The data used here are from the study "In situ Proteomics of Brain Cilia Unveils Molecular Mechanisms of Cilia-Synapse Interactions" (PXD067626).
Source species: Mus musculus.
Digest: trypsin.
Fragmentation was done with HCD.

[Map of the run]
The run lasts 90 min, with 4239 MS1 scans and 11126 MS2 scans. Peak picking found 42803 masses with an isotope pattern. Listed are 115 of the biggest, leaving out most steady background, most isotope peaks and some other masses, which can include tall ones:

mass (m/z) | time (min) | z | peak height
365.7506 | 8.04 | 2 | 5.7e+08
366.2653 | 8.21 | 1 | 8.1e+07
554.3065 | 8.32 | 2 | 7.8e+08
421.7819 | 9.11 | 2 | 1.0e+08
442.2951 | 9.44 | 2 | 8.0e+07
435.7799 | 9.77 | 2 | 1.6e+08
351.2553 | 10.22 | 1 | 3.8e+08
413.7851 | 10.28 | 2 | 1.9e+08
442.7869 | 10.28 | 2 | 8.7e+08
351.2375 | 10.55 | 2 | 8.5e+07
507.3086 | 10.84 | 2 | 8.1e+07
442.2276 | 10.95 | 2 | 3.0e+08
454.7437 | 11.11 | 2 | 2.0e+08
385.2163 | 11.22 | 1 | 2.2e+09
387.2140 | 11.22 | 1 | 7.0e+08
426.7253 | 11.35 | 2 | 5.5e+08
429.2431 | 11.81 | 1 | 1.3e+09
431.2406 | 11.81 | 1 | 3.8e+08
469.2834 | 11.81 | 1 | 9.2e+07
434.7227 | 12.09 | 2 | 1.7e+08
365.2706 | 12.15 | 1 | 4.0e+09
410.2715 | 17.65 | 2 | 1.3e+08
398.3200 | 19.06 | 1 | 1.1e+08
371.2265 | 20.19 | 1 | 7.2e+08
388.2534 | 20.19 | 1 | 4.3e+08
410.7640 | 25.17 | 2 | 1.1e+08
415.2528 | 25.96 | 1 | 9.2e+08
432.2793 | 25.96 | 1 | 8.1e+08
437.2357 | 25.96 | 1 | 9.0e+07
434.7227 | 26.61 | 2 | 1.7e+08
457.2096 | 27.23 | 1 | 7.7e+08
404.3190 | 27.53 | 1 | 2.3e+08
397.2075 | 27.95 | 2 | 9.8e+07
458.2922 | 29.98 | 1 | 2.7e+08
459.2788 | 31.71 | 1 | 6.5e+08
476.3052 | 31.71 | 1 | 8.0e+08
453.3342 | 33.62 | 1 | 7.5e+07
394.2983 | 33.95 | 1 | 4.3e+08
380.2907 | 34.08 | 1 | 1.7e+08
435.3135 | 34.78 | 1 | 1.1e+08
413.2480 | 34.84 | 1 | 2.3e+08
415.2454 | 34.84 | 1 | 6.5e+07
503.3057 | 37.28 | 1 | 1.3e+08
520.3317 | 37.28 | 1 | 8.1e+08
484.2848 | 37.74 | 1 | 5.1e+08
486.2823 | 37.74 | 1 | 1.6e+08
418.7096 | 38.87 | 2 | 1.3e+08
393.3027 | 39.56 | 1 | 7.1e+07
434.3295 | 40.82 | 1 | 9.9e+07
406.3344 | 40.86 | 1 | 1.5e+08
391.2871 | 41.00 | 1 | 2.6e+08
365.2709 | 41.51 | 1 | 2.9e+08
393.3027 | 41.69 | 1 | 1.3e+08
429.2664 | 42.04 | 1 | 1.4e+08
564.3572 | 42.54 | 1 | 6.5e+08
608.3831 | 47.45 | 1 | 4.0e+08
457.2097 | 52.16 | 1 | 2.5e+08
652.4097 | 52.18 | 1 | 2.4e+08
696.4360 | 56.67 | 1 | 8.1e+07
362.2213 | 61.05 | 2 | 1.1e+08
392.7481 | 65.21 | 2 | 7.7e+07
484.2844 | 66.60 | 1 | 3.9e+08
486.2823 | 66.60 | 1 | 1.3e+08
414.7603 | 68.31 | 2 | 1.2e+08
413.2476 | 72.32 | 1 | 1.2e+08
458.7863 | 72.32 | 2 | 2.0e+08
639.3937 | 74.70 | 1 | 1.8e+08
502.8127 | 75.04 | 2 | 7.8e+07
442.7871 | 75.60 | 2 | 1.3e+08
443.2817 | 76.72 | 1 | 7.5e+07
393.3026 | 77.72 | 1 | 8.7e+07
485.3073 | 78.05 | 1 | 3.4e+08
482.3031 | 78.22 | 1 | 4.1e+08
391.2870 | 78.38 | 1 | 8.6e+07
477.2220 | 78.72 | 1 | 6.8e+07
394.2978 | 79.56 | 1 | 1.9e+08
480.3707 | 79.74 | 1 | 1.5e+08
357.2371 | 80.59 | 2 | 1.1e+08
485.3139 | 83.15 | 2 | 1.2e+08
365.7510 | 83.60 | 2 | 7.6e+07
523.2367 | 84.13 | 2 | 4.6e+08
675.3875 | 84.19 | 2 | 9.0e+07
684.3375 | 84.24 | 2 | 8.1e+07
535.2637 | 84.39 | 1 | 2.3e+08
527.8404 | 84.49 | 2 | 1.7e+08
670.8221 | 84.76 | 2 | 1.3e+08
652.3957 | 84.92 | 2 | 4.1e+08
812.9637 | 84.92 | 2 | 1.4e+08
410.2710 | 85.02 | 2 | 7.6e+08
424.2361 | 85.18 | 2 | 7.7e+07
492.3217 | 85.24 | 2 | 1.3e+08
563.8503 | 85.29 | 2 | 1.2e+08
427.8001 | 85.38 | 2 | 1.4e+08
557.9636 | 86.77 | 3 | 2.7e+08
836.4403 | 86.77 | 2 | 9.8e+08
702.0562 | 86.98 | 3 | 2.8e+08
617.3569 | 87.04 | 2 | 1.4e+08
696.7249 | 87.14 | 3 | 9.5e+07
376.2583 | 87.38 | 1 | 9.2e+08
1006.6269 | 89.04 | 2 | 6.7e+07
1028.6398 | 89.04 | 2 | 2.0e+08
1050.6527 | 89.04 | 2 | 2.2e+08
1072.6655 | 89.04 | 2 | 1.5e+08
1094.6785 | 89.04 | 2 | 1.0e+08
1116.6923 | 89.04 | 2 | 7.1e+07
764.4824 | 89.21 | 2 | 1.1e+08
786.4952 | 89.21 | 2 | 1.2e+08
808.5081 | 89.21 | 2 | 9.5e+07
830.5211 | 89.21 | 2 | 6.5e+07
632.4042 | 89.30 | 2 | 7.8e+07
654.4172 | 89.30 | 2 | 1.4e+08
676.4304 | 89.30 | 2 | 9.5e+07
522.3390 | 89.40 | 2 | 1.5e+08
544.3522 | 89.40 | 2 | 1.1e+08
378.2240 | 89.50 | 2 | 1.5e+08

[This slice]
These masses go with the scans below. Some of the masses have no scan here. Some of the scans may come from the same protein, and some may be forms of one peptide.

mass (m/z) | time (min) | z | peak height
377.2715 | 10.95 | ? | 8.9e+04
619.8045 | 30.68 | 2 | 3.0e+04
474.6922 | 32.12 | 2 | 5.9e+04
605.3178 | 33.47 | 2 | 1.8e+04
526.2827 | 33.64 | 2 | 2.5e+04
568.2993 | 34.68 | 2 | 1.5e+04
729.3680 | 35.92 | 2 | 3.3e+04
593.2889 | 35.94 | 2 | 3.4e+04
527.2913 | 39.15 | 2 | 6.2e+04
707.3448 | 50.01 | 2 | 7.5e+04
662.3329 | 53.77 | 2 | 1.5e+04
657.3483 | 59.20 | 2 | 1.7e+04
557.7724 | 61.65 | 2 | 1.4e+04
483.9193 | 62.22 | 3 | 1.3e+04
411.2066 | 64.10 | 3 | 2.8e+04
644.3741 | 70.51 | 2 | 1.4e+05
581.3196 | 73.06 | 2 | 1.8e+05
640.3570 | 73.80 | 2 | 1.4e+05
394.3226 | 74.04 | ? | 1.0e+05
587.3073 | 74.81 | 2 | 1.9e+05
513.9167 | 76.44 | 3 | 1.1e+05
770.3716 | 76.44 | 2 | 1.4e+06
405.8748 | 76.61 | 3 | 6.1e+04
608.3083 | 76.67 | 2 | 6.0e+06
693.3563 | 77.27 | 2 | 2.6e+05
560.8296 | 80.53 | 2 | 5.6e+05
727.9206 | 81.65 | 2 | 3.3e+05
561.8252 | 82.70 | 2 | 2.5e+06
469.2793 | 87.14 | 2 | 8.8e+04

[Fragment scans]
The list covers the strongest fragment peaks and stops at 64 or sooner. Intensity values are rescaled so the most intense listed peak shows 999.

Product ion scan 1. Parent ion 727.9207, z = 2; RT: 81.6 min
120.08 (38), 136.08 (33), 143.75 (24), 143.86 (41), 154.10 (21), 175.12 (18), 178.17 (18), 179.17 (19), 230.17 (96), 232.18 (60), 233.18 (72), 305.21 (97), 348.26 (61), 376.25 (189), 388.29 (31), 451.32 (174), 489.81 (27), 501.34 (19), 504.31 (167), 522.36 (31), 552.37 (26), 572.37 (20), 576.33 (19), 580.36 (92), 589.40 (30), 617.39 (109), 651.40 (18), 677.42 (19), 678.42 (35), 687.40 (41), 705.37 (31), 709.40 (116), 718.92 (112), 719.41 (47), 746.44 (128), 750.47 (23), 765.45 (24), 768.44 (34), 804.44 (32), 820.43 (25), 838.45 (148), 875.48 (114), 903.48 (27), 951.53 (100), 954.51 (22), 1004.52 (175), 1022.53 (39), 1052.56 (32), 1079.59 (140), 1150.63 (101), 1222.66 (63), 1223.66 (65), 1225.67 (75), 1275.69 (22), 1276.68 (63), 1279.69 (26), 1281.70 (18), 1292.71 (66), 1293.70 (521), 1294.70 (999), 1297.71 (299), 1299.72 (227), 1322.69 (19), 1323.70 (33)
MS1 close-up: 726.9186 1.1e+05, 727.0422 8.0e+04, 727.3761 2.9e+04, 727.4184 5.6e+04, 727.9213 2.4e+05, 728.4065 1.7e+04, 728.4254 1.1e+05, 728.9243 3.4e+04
Shortlist:
#1 [TMTpro]-AQIEEEK[TMTpro] - strong
Identified fragments: 376.25 [b1]; 1004.52 [b6]; 451.32 [y1]; 504.31 [b2]; 838.45 [y4]; 1079.59 [y6]; 746.44 [b4]; 709.40 [y3]; 875.48 [b5]; 718.92 [parent-H2O++]; 617.39 [b3]; 951.53 [y5]; 305.21 [whole tag]; 580.36 [y2]; 348.26 [a1]; 719.41 [parent-NH3++]; 589.40 [a3]; 820.43 [y4-H2O]

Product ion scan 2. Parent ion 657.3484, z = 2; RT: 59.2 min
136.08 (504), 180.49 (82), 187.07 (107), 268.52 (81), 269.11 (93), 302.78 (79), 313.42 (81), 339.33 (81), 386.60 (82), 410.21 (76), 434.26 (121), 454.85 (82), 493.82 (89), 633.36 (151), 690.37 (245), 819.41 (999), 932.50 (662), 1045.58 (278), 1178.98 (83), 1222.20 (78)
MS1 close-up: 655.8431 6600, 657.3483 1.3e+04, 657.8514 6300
Shortlist:
#1 [TMTpro]-EAQGEILYS - very strong
Identified fragments: 819.41 [b5]; 932.50 [b6]; 136.08 [Imm-Y]; 1045.58 [b7]; 690.37 [b4]; 633.36 [b3]; 434.26 [b1]; 187.07 [int(GE)]; 269.11 [y2]

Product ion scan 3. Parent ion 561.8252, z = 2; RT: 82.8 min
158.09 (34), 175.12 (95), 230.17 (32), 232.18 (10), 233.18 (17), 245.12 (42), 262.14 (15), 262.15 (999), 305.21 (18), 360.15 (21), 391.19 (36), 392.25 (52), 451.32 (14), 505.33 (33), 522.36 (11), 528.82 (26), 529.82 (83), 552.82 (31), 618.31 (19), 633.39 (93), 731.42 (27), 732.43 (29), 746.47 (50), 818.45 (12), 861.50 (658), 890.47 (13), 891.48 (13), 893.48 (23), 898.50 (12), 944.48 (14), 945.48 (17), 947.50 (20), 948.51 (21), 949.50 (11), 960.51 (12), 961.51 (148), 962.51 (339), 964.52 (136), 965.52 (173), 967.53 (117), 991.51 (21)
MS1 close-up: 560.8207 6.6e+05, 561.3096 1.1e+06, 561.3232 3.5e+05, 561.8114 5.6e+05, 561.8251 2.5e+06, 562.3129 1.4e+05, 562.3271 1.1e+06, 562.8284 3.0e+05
Shortlist:
#1 [TMTpro]-SIGAIDSR - very strong
Identified fragments: 262.15 [y2]; 861.50 [b6]; 175.12 [y1]; 633.39 [b4]; 392.25 [b1]; 746.47 [b5]; 245.12 [y2-NH3]; 158.09 [y1-NH3]; 505.33 [b2]; 552.82 [parent-H2O++]; 360.15 [y3-NH3]; 618.31 [y6]; 305.21 [whole tag]

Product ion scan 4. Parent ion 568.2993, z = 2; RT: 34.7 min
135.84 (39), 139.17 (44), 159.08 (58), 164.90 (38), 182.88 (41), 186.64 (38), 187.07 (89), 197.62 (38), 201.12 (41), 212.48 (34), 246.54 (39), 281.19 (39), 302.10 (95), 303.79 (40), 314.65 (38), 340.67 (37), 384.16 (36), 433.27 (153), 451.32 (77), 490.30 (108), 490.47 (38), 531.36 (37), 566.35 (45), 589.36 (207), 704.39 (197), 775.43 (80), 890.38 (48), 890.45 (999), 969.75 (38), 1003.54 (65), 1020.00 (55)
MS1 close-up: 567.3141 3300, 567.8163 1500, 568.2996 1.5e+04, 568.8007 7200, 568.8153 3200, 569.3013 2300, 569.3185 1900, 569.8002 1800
Shortlist:
#1 [TMTpro]-QGVDADIN - very strong
Identified fragments: 890.45 [b6]; 589.36 [b3]; 704.39 [b4]; 433.27 [b1]; 490.30 [b2]; 302.10 [int(DAD)]; 187.07 [int(DA)]; 775.43 [b5]; 1003.54 [b7]; 159.08 [int(DA-CO)]

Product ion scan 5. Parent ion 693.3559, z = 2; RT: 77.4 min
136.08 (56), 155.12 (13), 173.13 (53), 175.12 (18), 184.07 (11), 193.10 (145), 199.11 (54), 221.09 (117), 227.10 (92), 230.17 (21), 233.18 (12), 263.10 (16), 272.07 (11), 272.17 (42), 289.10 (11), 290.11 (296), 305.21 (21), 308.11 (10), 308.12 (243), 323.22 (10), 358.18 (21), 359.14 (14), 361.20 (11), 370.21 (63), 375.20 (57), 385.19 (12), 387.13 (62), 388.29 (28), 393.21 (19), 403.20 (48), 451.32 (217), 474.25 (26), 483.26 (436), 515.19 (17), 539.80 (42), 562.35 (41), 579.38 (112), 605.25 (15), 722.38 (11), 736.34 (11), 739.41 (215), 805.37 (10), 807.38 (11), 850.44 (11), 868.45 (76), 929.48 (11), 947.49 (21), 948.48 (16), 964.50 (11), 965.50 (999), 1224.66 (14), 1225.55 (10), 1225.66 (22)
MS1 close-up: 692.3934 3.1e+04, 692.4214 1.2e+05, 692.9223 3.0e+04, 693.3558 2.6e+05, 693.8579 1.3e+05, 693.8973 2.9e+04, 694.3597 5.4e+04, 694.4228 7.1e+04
Shortlist:
#1 GYSIPEC[Carbamidomethyl]QK[TMTpro] - very strong
Identified fragments: 965.50 [y5]; 483.26 [y5++]; 290.11 [b3-H2O]; 308.12 [b3]; 451.32 [y1]; 739.41 [y3]; 193.10 [a2]; 221.09 [b2]; 579.38 [y2]; 227.10 [int(PE)]; 868.45 [y4]; 387.13 [int(PEC[Carbamidomethyl])]; 136.08 [Imm-Y]; 199.11 [int(PE-CO)]; 403.20 [b4-H2O]; 539.80 [y6++]; 562.35 [y2-NH3]; 474.25 [y5-H2O++]; 305.21 [whole tag]; 947.49 [y5-H2O]; 515.19 [int(PEC[Carbamidomethyl]Q)]; 948.48 [y5-NH3]; 850.44 [y4-H2O]; 722.38 [y3-NH3]; 289.10 [int(C[Carbamidomethyl]Q)]

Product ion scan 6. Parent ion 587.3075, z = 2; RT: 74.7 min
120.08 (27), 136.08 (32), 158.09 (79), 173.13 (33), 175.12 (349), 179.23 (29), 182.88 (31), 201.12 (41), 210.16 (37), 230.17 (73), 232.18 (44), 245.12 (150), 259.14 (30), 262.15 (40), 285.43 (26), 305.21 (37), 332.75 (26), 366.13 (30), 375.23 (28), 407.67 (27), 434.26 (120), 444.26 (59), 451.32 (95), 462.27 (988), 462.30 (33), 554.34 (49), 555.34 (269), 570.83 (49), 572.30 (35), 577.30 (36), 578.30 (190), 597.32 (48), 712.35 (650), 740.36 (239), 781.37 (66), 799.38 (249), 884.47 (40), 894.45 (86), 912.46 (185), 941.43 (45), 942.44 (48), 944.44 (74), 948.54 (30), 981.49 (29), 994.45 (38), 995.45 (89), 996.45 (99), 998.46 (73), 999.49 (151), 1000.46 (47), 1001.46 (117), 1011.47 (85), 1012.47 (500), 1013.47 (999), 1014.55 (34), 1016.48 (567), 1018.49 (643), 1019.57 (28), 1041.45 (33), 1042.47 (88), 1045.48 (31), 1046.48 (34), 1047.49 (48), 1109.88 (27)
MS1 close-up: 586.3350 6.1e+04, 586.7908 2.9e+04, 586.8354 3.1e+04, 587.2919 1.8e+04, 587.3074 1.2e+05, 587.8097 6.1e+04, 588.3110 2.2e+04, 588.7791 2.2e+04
Shortlist:
#1 [TMTpro]-EYDSISR - very strong
Identified fragments: 462.27 [y4]; 712.35 [b3]; 175.12 [y1]; 799.38 [b4]; 740.36 [y6]; 578.30 [parent-H2O++]; 912.46 [b5]; 999.49 [b6]; 245.12 [y2-NH3]; 434.26 [b1]; 894.45 [b5-H2O]; 158.09 [y1-NH3]; 781.37 [b4-H2O]; 444.26 [y4-H2O]; 597.32 [b2]; 201.12 [int(SI)]; 884.47 [a5]; 262.15 [y2]; 305.21 [whole tag]; 577.30 [y5]; 173.13 [int(SI-CO)]; 136.08 [Imm-Y]; 366.13 [int(YDS)]; 981.49 [b6-H2O]; 375.23 [y3]

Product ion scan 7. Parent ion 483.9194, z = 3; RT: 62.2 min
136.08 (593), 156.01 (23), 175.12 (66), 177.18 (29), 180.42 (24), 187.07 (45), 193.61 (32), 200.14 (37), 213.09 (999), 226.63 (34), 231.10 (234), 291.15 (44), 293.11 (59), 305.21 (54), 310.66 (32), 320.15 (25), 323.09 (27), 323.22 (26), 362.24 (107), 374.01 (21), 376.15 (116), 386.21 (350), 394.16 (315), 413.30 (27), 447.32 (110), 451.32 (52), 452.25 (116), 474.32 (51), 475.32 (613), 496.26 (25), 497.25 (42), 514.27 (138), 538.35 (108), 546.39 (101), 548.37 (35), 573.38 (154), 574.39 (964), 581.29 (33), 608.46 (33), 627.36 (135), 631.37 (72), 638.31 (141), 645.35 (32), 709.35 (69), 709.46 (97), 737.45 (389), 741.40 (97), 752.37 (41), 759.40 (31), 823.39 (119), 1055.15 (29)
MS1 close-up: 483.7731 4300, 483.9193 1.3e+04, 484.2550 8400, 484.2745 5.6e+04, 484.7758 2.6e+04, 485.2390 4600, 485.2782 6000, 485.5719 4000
Shortlist:
#1 [TMTpro]-M[Oxidation]EGANIQPNR - very strong
Identified fragments: 386.21 [y3]; 638.31 [b3]; 514.27 [y4]; 627.36 [y5]; 823.39 [b5]; 452.25 [b1]; 741.40 [y6]; 709.35 [b4]; 175.12 [y1]; 305.21 [whole tag]; 497.25 [y4-NH3]; 581.29 [b2]; 645.35 [b4-CH4SO]; 193.61 [y3++]; 759.40 [b5-CH4SO]; 496.26 [y4-H2O]

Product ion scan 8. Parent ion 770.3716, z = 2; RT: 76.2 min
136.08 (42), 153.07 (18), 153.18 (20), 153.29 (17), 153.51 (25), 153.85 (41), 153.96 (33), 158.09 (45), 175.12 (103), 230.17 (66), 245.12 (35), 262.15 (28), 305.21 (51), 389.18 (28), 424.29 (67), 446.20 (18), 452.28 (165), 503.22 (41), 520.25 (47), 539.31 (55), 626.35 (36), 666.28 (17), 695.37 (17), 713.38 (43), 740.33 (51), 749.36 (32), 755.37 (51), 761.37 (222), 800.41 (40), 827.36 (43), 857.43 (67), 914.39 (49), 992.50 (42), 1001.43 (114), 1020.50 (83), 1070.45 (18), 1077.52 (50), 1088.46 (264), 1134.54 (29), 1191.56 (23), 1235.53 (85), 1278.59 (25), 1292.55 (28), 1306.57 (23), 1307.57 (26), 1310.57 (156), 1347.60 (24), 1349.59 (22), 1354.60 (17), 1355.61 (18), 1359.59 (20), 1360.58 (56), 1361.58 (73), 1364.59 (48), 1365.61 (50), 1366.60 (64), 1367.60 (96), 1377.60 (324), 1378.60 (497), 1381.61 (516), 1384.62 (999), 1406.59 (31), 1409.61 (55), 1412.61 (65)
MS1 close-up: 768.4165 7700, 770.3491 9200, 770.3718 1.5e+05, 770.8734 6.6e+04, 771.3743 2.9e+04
Shortlist:
#1 [TMTpro]-FSSSSGYGGGSSR - very strong
Identified fragments: 1088.46 [y12]; 761.37 [parent-H2O++]; 452.28 [b1]; 1001.43 [y11]; 175.12 [y1]; 1020.50 [b7]; 424.29 [a1]; 857.43 [b6]; 539.31 [b2]; 305.21 [whole tag]; 740.33 [y8]; 1077.52 [b8]; 914.39 [y10]; 520.25 [y6]; 158.09 [y1-NH3]; 713.38 [b4]; 827.36 [y9]; 136.08 [Imm-Y]; 992.50 [a7]; 503.22 [y6-NH3]; 800.41 [b5]; 626.35 [b3]; 245.12 [y2-NH3]; 1134.54 [b9]; 389.18 [y4-NH3]; 262.15 [y2]; 1278.59 [b11]; 1347.60 [b12-H2O]; 1191.56 [b10]; 1070.45 [y12-H2O]; 446.20 [y5-NH3]; 666.28 [y7-NH3]; 695.37 [b4-H2O]

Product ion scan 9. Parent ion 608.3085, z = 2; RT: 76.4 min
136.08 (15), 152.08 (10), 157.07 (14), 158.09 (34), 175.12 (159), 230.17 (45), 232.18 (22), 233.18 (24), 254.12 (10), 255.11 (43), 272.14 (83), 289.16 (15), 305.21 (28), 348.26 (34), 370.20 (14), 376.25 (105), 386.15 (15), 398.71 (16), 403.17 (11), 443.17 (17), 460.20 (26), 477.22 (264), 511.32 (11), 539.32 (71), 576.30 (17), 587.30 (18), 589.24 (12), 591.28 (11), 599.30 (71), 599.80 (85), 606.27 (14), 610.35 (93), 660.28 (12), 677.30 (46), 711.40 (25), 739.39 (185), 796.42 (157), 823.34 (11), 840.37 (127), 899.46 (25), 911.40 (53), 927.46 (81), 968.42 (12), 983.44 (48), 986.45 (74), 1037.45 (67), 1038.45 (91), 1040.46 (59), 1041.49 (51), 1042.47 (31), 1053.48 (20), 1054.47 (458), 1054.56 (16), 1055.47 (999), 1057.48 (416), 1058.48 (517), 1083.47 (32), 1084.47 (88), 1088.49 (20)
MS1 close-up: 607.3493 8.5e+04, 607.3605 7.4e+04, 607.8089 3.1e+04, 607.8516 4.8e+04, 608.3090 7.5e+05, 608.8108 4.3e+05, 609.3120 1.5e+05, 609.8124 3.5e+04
Shortlist:
#1 [TMTpro]-AYAEGMNR - very strong
Identified fragments: 477.22 [y4]; 739.39 [b4]; 175.12 [y1]; 796.42 [b5]; 840.37 [y7]; 376.25 [b1]; 610.35 [b3]; 599.80 [parent-NH3++]; 272.14 [y2-NH3]; 927.46 [b6]; 539.32 [b2]; 599.30 [parent-H2O++]; 1041.49 [b7]; 677.30 [y6]; 158.09 [y1-NH3]; 348.26 [a1]; 305.21 [whole tag]; 460.20 [y4-NH3]; 899.46 [a6]; 711.40 [a4]; 136.08 [Imm-Y]; 289.16 [y2]; 606.27 [y5]; 589.24 [y5-NH3]; 660.28 [y6-NH3]; 511.32 [a2]; 823.34 [y7-NH3]; 403.17 [y3-NH3]

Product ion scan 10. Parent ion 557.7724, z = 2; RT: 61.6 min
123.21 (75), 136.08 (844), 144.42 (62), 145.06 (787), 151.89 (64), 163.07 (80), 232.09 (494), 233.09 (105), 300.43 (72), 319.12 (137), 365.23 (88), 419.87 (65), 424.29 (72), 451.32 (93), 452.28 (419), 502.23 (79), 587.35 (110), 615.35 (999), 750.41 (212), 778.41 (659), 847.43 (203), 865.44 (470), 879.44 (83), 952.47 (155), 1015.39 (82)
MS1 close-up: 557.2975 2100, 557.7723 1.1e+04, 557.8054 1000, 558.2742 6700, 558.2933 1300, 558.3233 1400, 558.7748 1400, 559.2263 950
Shortlist:
#1 [TMTpro]-FYYSSGS - very strong
Identified fragments: 615.35 [b2]; 136.08 [Imm-Y]; 145.06 [y2-H2O]; 778.41 [b3]; 232.09 [y3-H2O]; 865.44 [b4]; 452.28 [b1]; 750.41 [a3]; 847.43 [b4-H2O]; 952.47 [b5]; 319.12 [y4-H2O]; 587.35 [a2]; 163.07 [y2]; 424.29 [a1]

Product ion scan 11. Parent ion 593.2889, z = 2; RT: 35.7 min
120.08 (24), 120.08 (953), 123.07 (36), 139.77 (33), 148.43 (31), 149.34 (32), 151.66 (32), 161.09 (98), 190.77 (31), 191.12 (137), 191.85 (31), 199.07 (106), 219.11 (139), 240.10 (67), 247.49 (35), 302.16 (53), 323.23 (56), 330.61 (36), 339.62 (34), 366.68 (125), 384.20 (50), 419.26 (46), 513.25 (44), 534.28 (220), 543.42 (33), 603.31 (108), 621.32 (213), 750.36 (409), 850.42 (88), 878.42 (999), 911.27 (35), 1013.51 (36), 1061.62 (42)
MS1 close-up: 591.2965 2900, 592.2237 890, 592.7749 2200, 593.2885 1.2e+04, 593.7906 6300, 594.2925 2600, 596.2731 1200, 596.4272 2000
Shortlist:
#1 [TMTpro]-NDSEQFAA - very strong
Identified fragments: 878.42 [b5]; 120.08 [Imm-F]; 750.36 [b4]; 534.28 [b2]; 621.32 [b3]; 219.11 [int(FA)]; 191.12 [int(FA-CO)]; 603.31 [b3-H2O]; 161.09 [y2]; 850.42 [a5]; 419.26 [b1]

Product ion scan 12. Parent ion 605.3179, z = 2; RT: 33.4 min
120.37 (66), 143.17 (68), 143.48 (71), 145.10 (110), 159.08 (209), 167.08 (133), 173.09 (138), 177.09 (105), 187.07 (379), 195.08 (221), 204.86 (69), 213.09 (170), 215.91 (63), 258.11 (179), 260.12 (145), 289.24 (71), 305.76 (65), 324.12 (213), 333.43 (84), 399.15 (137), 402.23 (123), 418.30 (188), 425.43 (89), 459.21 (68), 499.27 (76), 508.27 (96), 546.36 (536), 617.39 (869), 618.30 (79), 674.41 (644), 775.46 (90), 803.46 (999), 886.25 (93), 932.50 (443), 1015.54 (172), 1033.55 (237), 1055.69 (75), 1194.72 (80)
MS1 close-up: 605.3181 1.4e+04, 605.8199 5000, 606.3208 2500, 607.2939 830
Shortlist:
#1 [TMTpro]-LQAGEETAS - very strong
Identified fragments: 803.46 [b5]; 617.39 [b3]; 674.41 [b4]; 546.36 [b2]; 932.50 [b6]; 187.07 [int(GE)]; 1033.55 [b7]; 159.08 [y2-H2O]; 418.30 [b1]; 258.11 [int(AGE)]; 1015.54 [b7-H2O]; 260.12 [y3-H2O]; 173.09 [int(TA)]; 145.10 [int(TA-CO)]; 177.09 [y2]; 775.46 [a5]

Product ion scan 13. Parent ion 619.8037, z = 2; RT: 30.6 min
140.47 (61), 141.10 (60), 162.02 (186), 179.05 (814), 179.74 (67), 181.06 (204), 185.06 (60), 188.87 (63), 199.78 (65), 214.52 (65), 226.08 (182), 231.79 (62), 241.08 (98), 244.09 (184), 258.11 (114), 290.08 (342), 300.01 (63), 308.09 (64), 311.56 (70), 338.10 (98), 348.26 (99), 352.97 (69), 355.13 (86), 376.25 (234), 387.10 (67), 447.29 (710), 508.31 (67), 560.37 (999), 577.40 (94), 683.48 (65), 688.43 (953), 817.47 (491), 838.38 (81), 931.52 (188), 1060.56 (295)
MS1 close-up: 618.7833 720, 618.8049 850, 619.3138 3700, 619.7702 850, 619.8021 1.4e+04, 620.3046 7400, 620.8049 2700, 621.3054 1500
Shortlist:
#1 [TMTpro]-AALQENEC[Carbamidomethyl] - very strong
Identified fragments: 560.37 [b3]; 688.43 [b4]; 179.05 [y1]; 447.29 [b2]; 817.47 [b5]; 290.08 [y2-H2O]; 1060.56 [b7]; 376.25 [b1]; 931.52 [b6]; 244.09 [int(EN)]; 226.08 [int(EN-H2O)]; 258.11 [int(QE)]; 348.26 [a1]; 308.09 [y2]

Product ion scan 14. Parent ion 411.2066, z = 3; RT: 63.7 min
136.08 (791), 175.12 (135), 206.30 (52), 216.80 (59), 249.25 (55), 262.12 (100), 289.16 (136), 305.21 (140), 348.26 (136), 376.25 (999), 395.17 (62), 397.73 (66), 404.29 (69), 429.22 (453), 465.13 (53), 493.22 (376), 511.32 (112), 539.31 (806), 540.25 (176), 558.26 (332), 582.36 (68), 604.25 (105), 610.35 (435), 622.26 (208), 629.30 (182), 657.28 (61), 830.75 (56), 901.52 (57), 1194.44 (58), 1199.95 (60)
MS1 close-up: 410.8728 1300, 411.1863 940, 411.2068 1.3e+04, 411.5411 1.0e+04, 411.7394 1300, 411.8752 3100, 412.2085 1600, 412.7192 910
Against scan 9, this peptide measures about 16.00 Da heavier. The peaks in common include that scan's b1, b2, b3, y1 and y2. Shifted by that mass: scan 9's y4 to 493.22, y5 to 622.26.
Shortlist:
#1 [TMTpro]-AYAEGM[Oxidation]NR - very strong
Identified fragments: 376.25 [b1]; 539.31 [b2]; 136.08 [Imm-Y]; 429.22 [y4-CH4SO]; 610.35 [b3]; 493.22 [y4]; 558.26 [y5-CH4SO]; 622.26 [y5]; 629.30 [y6-CH4SO]; 305.21 [whole tag]; 348.26 [a1]; 289.16 [y2]; 175.12 [y1]; 511.32 [a2]; 604.25 [y5-H2O]; 582.36 [a3]

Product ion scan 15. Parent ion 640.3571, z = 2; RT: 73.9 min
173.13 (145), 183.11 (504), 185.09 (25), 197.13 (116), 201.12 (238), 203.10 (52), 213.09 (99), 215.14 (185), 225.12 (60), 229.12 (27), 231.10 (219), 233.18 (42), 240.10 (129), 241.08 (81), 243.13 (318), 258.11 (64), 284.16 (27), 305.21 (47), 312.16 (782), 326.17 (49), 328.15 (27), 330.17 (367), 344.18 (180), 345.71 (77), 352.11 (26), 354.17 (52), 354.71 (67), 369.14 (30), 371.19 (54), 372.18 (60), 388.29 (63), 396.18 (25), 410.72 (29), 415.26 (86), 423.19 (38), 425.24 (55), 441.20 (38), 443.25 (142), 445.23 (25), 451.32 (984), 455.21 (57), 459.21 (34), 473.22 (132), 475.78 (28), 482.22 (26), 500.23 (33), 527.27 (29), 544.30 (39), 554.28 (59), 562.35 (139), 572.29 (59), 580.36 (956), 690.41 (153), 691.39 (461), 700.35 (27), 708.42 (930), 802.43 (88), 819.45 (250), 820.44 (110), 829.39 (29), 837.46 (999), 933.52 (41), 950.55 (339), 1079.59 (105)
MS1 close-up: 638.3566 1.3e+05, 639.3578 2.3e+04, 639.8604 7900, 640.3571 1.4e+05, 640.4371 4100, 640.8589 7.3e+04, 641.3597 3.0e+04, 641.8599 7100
Shortlist:
#1 VTELEQEK[TMTpro] - very strong
Identified fragments: 837.46 [y4]; 451.32 [y1]; 580.36 [y2]; 708.42 [y3]; 312.16 [b3-H2O]; 183.11 [b2-H2O]; 691.39 [y3-NH3]; 330.17 [b3]; 950.55 [y5]; 243.13 [int(EL)]; 819.45 [y4-H2O]; 201.12 [b2]; 231.10 [int(TE)]; 215.14 [int(EL-CO)]; 344.18 [int(TEL)]; 690.41 [y3-H2O]; 173.13 [a2]; 443.25 [b4]; 562.35 [y2-H2O]; 473.22 [int(TELE)]; 240.10 [int(EQ-H2O)]; 820.44 [y4-NH3]; 1079.59 [y6]; 213.09 [int(TE-H2O)]; 415.26 [a4]; 258.11 [int(EQ)]; 372.18 [int(ELE)]; 225.12 [int(EL-H2O)]; 572.29 [b5]; 554.28 [b5-H2O]; 425.24 [b4-H2O]; 371.19 [int(LEQ)]; 203.10 [int(TE-CO)]; 354.17 [int(ELE-H2O)]; 326.17 [int(TEL-H2O)]; 305.21 [whole tag]; 933.52 [y5-NH3]; 544.30 [a5]; 500.23 [int(ELEQ)]; 410.72 [y4-NH3++]; 829.39 [b7]; 475.78 [y5++]; 700.35 [b6]

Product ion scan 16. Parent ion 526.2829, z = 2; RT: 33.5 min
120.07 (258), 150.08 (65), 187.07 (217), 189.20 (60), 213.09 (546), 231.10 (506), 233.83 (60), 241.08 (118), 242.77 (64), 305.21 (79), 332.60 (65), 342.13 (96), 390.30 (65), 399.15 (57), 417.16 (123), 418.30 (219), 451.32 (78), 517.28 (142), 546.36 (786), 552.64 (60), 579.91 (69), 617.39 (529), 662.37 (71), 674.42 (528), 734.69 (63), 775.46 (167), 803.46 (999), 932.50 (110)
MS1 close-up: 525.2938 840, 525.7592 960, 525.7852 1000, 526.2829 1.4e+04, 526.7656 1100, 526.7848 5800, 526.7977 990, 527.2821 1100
Compared with scan 12, the neutral mass is about 158.07 Da lighter. Shared peaks include scan 12's b1, b2, b3, b4, b5 and b6.
Shortlist:
#1 [TMTpro]-LQAGEET - very strong
Identified fragments: 803.46 [b5]; 546.36 [b2]; 617.39 [b3]; 674.42 [b4]; 231.10 [y2-H2O]; 120.07 [y1]; 418.30 [b1]; 187.07 [int(GE)]; 775.46 [a5]; 517.28 [parent-H2O++]; 417.16 [y4-H2O]; 932.50 [b6]; 305.21 [whole tag]; 390.30 [a1]

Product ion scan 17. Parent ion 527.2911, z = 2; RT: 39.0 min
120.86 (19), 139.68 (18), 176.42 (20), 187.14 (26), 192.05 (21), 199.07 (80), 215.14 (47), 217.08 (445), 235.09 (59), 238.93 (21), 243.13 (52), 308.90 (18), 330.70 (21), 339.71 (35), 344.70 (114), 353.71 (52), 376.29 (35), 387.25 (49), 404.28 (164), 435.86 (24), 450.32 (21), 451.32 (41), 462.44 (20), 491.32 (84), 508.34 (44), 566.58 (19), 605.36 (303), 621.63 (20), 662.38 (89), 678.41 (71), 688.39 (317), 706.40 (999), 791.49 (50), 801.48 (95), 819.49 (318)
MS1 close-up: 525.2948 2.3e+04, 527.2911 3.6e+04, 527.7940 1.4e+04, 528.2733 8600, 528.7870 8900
Shortlist:
#1 [TMTpro]-VSNTLES - strong
Identified fragments: 706.40 [b4]; 217.08 [y2-H2O]; 819.49 [b5]; 688.39 [b4-H2O]; 605.36 [b3]; 404.28 [b1]; 801.48 [b5-H2O]; 491.32 [b2]; 678.41 [a4]; 235.09 [y2]; 243.13 [int(LE)]; 791.49 [a5]; 215.14 [int(TL)]; 376.29 [a1]; 187.14 [int(TL-CO)]

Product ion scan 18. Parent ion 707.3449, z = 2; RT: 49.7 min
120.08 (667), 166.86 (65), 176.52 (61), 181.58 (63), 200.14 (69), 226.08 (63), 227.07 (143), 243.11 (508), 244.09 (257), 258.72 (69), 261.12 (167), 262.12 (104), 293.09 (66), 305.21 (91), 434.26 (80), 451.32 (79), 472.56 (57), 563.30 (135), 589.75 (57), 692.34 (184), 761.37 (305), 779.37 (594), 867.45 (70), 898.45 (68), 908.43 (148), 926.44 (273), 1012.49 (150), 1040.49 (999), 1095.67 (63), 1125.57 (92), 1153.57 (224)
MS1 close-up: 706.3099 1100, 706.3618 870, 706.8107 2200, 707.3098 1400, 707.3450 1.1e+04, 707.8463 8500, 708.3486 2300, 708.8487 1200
Shortlist:
#1 [TMTpro]-EEESFNIQN - very strong
Identified fragments: 1040.49 [b6]; 120.08 [Imm-F]; 779.37 [b4]; 243.11 [y2-H2O]; 761.37 [b4-H2O]; 926.44 [b5]; 244.09 [y2-NH3]; 1153.57 [b7]; 692.34 [b3]; 261.12 [y2]; 1012.49 [a6]; 908.43 [b5-H2O]; 563.30 [b2]; 262.12 [int(FN)]; 1125.57 [a7]; 305.21 [whole tag]; 434.26 [b1]; 898.45 [a5]

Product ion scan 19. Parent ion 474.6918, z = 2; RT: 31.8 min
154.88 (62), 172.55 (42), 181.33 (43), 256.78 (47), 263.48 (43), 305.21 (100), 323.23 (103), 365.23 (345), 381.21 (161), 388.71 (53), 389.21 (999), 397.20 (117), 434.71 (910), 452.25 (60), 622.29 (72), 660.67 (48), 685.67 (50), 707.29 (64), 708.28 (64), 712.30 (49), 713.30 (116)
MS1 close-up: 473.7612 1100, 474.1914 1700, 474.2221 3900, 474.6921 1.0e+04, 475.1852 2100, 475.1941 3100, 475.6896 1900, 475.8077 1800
Shortlist: unknown

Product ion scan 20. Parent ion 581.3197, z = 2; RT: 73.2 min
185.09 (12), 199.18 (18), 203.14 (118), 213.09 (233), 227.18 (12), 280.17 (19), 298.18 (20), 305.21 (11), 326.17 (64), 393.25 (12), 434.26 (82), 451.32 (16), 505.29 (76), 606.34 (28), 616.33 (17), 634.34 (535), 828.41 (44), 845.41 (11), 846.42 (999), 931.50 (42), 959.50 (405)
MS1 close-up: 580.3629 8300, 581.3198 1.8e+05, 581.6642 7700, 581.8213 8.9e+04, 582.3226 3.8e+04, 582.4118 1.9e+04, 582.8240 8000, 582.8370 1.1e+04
Shortlist:
#1 [TMTpro]-EAEPDLLA - very strong
Identified fragments: 846.42 [b5]; 634.34 [b3]; 959.50 [b6]; 213.09 [int(PD)]; 203.14 [y2]; 434.26 [b1]; 505.29 [b2]; 326.17 [int(PDL)]; 828.41 [b5-H2O]; 931.50 [a6]; 606.34 [a3]; 199.18 [int(LL-CO)]; 616.33 [b3-H2O]; 227.18 [int(LL)]; 185.09 [int(PD-CO)]; 305.21 [whole tag]

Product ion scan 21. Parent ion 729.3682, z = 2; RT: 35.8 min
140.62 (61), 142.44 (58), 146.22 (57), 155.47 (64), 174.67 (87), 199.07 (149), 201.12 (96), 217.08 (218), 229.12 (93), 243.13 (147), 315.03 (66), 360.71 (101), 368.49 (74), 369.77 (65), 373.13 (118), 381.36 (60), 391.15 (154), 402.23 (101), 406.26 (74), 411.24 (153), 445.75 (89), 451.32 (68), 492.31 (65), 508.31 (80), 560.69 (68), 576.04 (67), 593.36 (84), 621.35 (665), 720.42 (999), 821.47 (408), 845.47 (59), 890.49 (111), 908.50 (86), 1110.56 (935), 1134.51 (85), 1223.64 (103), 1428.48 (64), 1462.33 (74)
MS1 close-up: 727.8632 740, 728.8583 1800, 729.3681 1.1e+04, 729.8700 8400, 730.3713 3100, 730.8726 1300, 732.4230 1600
Shortlist:
#1 [TMTpro]-TSQVTSSDLES - very strong
Identified fragments: 720.42 [b4]; 1110.56 [b8]; 621.35 [b3]; 821.47 [b5]; 217.08 [y2-H2O]; 391.15 [int(TSSD)]; 243.13 [int(LE)]; 890.49 [b6-H2O]; 1223.64 [b9]; 201.12 [int(VT)]; 229.12 [int(DL)]; 908.50 [b6]; 593.36 [a3]; 406.26 [b1]

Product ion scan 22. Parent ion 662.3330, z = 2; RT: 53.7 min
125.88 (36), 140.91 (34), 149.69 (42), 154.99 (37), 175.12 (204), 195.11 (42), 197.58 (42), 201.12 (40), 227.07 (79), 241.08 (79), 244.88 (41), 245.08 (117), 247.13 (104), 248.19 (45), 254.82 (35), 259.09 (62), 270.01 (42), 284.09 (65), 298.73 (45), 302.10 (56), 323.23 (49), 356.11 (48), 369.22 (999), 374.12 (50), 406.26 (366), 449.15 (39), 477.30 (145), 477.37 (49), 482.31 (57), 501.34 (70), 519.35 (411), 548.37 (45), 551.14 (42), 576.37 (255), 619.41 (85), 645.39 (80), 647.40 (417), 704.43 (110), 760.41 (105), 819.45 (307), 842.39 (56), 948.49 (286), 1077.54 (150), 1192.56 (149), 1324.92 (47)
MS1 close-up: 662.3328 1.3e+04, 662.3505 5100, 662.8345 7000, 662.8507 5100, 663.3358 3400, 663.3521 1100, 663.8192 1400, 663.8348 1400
Shortlist:
#1 [TMTpro]-TIQGDEEDL - very strong
Identified fragments: 647.40 [b3]; 519.35 [b2]; 406.26 [b1]; 819.45 [b5]; 948.49 [b6]; 1077.54 [b7]; 1192.56 [b8]; 245.08 [int(DE)]; 704.43 [b4]; 247.13 [y2]; 619.41 [a3]; 241.08 [int(EE-H2O)]; 227.07 [int(DE-H2O)]; 501.34 [b2-H2O]; 284.09 [int(GDE-H2O)]; 259.09 [int(EE)]; 302.10 [int(GDE)]; 374.12 [int(DEE)]; 356.11 [int(DEE-H2O)]

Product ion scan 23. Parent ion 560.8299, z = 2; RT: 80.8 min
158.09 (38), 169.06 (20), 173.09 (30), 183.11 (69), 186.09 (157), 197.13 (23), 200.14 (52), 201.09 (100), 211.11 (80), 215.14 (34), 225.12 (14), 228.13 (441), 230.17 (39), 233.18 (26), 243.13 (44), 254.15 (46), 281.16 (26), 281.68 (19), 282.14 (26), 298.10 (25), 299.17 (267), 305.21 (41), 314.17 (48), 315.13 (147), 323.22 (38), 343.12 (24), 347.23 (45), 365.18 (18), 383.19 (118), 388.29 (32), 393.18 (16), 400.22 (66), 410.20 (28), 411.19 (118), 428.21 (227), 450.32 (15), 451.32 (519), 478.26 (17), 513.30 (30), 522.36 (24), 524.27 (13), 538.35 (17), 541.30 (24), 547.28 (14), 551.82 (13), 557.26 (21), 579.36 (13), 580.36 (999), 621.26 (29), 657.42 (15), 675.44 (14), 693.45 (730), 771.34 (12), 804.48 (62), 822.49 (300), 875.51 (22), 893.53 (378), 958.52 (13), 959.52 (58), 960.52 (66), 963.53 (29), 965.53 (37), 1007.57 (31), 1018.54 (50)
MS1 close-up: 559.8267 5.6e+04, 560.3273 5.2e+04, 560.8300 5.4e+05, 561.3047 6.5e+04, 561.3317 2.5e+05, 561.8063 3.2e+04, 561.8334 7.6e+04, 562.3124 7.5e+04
Shortlist:
#1 INAEIEK[TMTpro] - very strong
Identified fragments: 580.36 [y2]; 693.45 [y3]; 451.32 [y1]; 228.13 [b2]; 893.53 [y5]; 822.49 [y4]; 299.17 [b3]; 428.21 [b4]; 186.09 [int(NA)]; 315.13 [int(NAE)]; 411.19 [b4-NH3]; 201.09 [int(AE)]; 211.11 [b2-NH3]; 400.22 [a4]; 804.48 [y4-H2O]; 200.14 [a2]; 314.17 [int(AEI)]; 243.13 [int(EI)]; 305.21 [whole tag]; 158.09 [int(NA-CO)]; 215.14 [int(EI-CO)]; 1007.57 [y6]; 513.30 [a5]; 173.09 [int(AE-CO)]; 410.20 [b4-H2O]; 281.16 [b3-H2O]; 282.14 [b3-NH3]; 541.30 [b5]; 875.51 [y5-H2O]; 225.12 [int(EI-H2O)]; 675.44 [y3-H2O]; 551.82 [parent-H2O++]; 524.27 [b5-NH3]

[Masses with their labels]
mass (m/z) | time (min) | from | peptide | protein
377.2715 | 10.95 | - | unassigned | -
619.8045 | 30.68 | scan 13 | [TMTpro]-AALQENEC[Carbamidomethyl] | Lrpprc
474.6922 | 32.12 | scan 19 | unassigned | -
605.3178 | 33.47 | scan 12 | [TMTpro]-LQAGEETAS | Ncdn
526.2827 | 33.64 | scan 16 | [TMTpro]-LQAGEET | Ncdn
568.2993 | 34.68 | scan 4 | [TMTpro]-QGVDADIN | KRT9 of Homo sapiens (or a close relative), a contaminant
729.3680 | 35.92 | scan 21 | [TMTpro]-TSQVTSSDLES | Lrpprc
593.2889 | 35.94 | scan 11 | [TMTpro]-NDSEQFAA | Ncdn
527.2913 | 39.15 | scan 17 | [TMTpro]-VSNTLES | Atp6v1e1 (or a close relative)
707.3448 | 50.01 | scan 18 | [TMTpro]-EEESFNIQN | Cspg5
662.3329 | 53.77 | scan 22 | [TMTpro]-TIQGDEEDL | Napa
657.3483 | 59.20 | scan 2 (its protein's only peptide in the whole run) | [TMTpro]-EAQGEILYS | Aldh5a1 (rests on one peptide)
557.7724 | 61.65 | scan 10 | [TMTpro]-FYYSSGS | Cldn11
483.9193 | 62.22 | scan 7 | [TMTpro]-M[Oxidation]EGANIQPNR | Lrpprc
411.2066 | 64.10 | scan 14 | [TMTpro]-AYAEGM[Oxidation]NR | Cs
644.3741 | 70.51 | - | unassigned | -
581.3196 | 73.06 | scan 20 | [TMTpro]-EAEPDLLA | Ncdn
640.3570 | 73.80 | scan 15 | VTELEQEK[TMTpro] | Myo5a
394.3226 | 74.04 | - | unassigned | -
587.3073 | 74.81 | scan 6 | [TMTpro]-EYDSISR | Napa
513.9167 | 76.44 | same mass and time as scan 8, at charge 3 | [TMTpro]-FSSSSGYGGGSSR | KRT9 of Homo sapiens (or a close relative), a contaminant
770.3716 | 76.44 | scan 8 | [TMTpro]-FSSSSGYGGGSSR | KRT9 of Homo sapiens (or a close relative), a contaminant
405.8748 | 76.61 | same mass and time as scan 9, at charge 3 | [TMTpro]-AYAEGMNR | Cs
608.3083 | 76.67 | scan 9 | [TMTpro]-AYAEGMNR | Cs
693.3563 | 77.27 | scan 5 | GYSIPEC[Carbamidomethyl]QK[TMTpro] | Cs
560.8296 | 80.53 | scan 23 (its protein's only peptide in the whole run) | INAEIEK[TMTpro] | Gna11 (rests on one peptide)
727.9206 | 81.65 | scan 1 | [TMTpro]-AQIEEEK[TMTpro] | -
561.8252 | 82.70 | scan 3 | [TMTpro]-SIGAIDSR | Cs
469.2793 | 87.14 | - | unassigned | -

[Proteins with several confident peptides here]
- Scans 3, 5, 9 and 14: 3 peptides of Citrate synthase, mitochondrial (Cs, Q9CZU6). These scans cover residues 95-103, 184-191 and 226-233 of its 464 residues.
- Scans 4 and 8: 2 peptides of Keratin, type I cytoskeletal 9 (KRT9, P35527, Homo sapiens), a common contaminant. These scans cover residues 47-59 and 251-258 of its 623 residues.
- Scans 6 and 22: 2 peptides of Alpha-soluble NSF attachment protein (Napa, Q9DB05). These scans cover residues 265-271 and 286-294 of its 295 residues.
- Scans 7, 13 and 21: 3 peptides of Leucine-rich PPR motif-containing protein, mitochondrial (Lrpprc, Q6PB66). These scans cover residues 187-196, 492-499 and 655-665 of its 1392 residues.
- Scans 11, 12, 16 and 20: 4 peptides of Neurochondrin (Ncdn, Q9Z0E0). These scans cover residues 48-55, 213-220 and 707-715 of its 729 residues.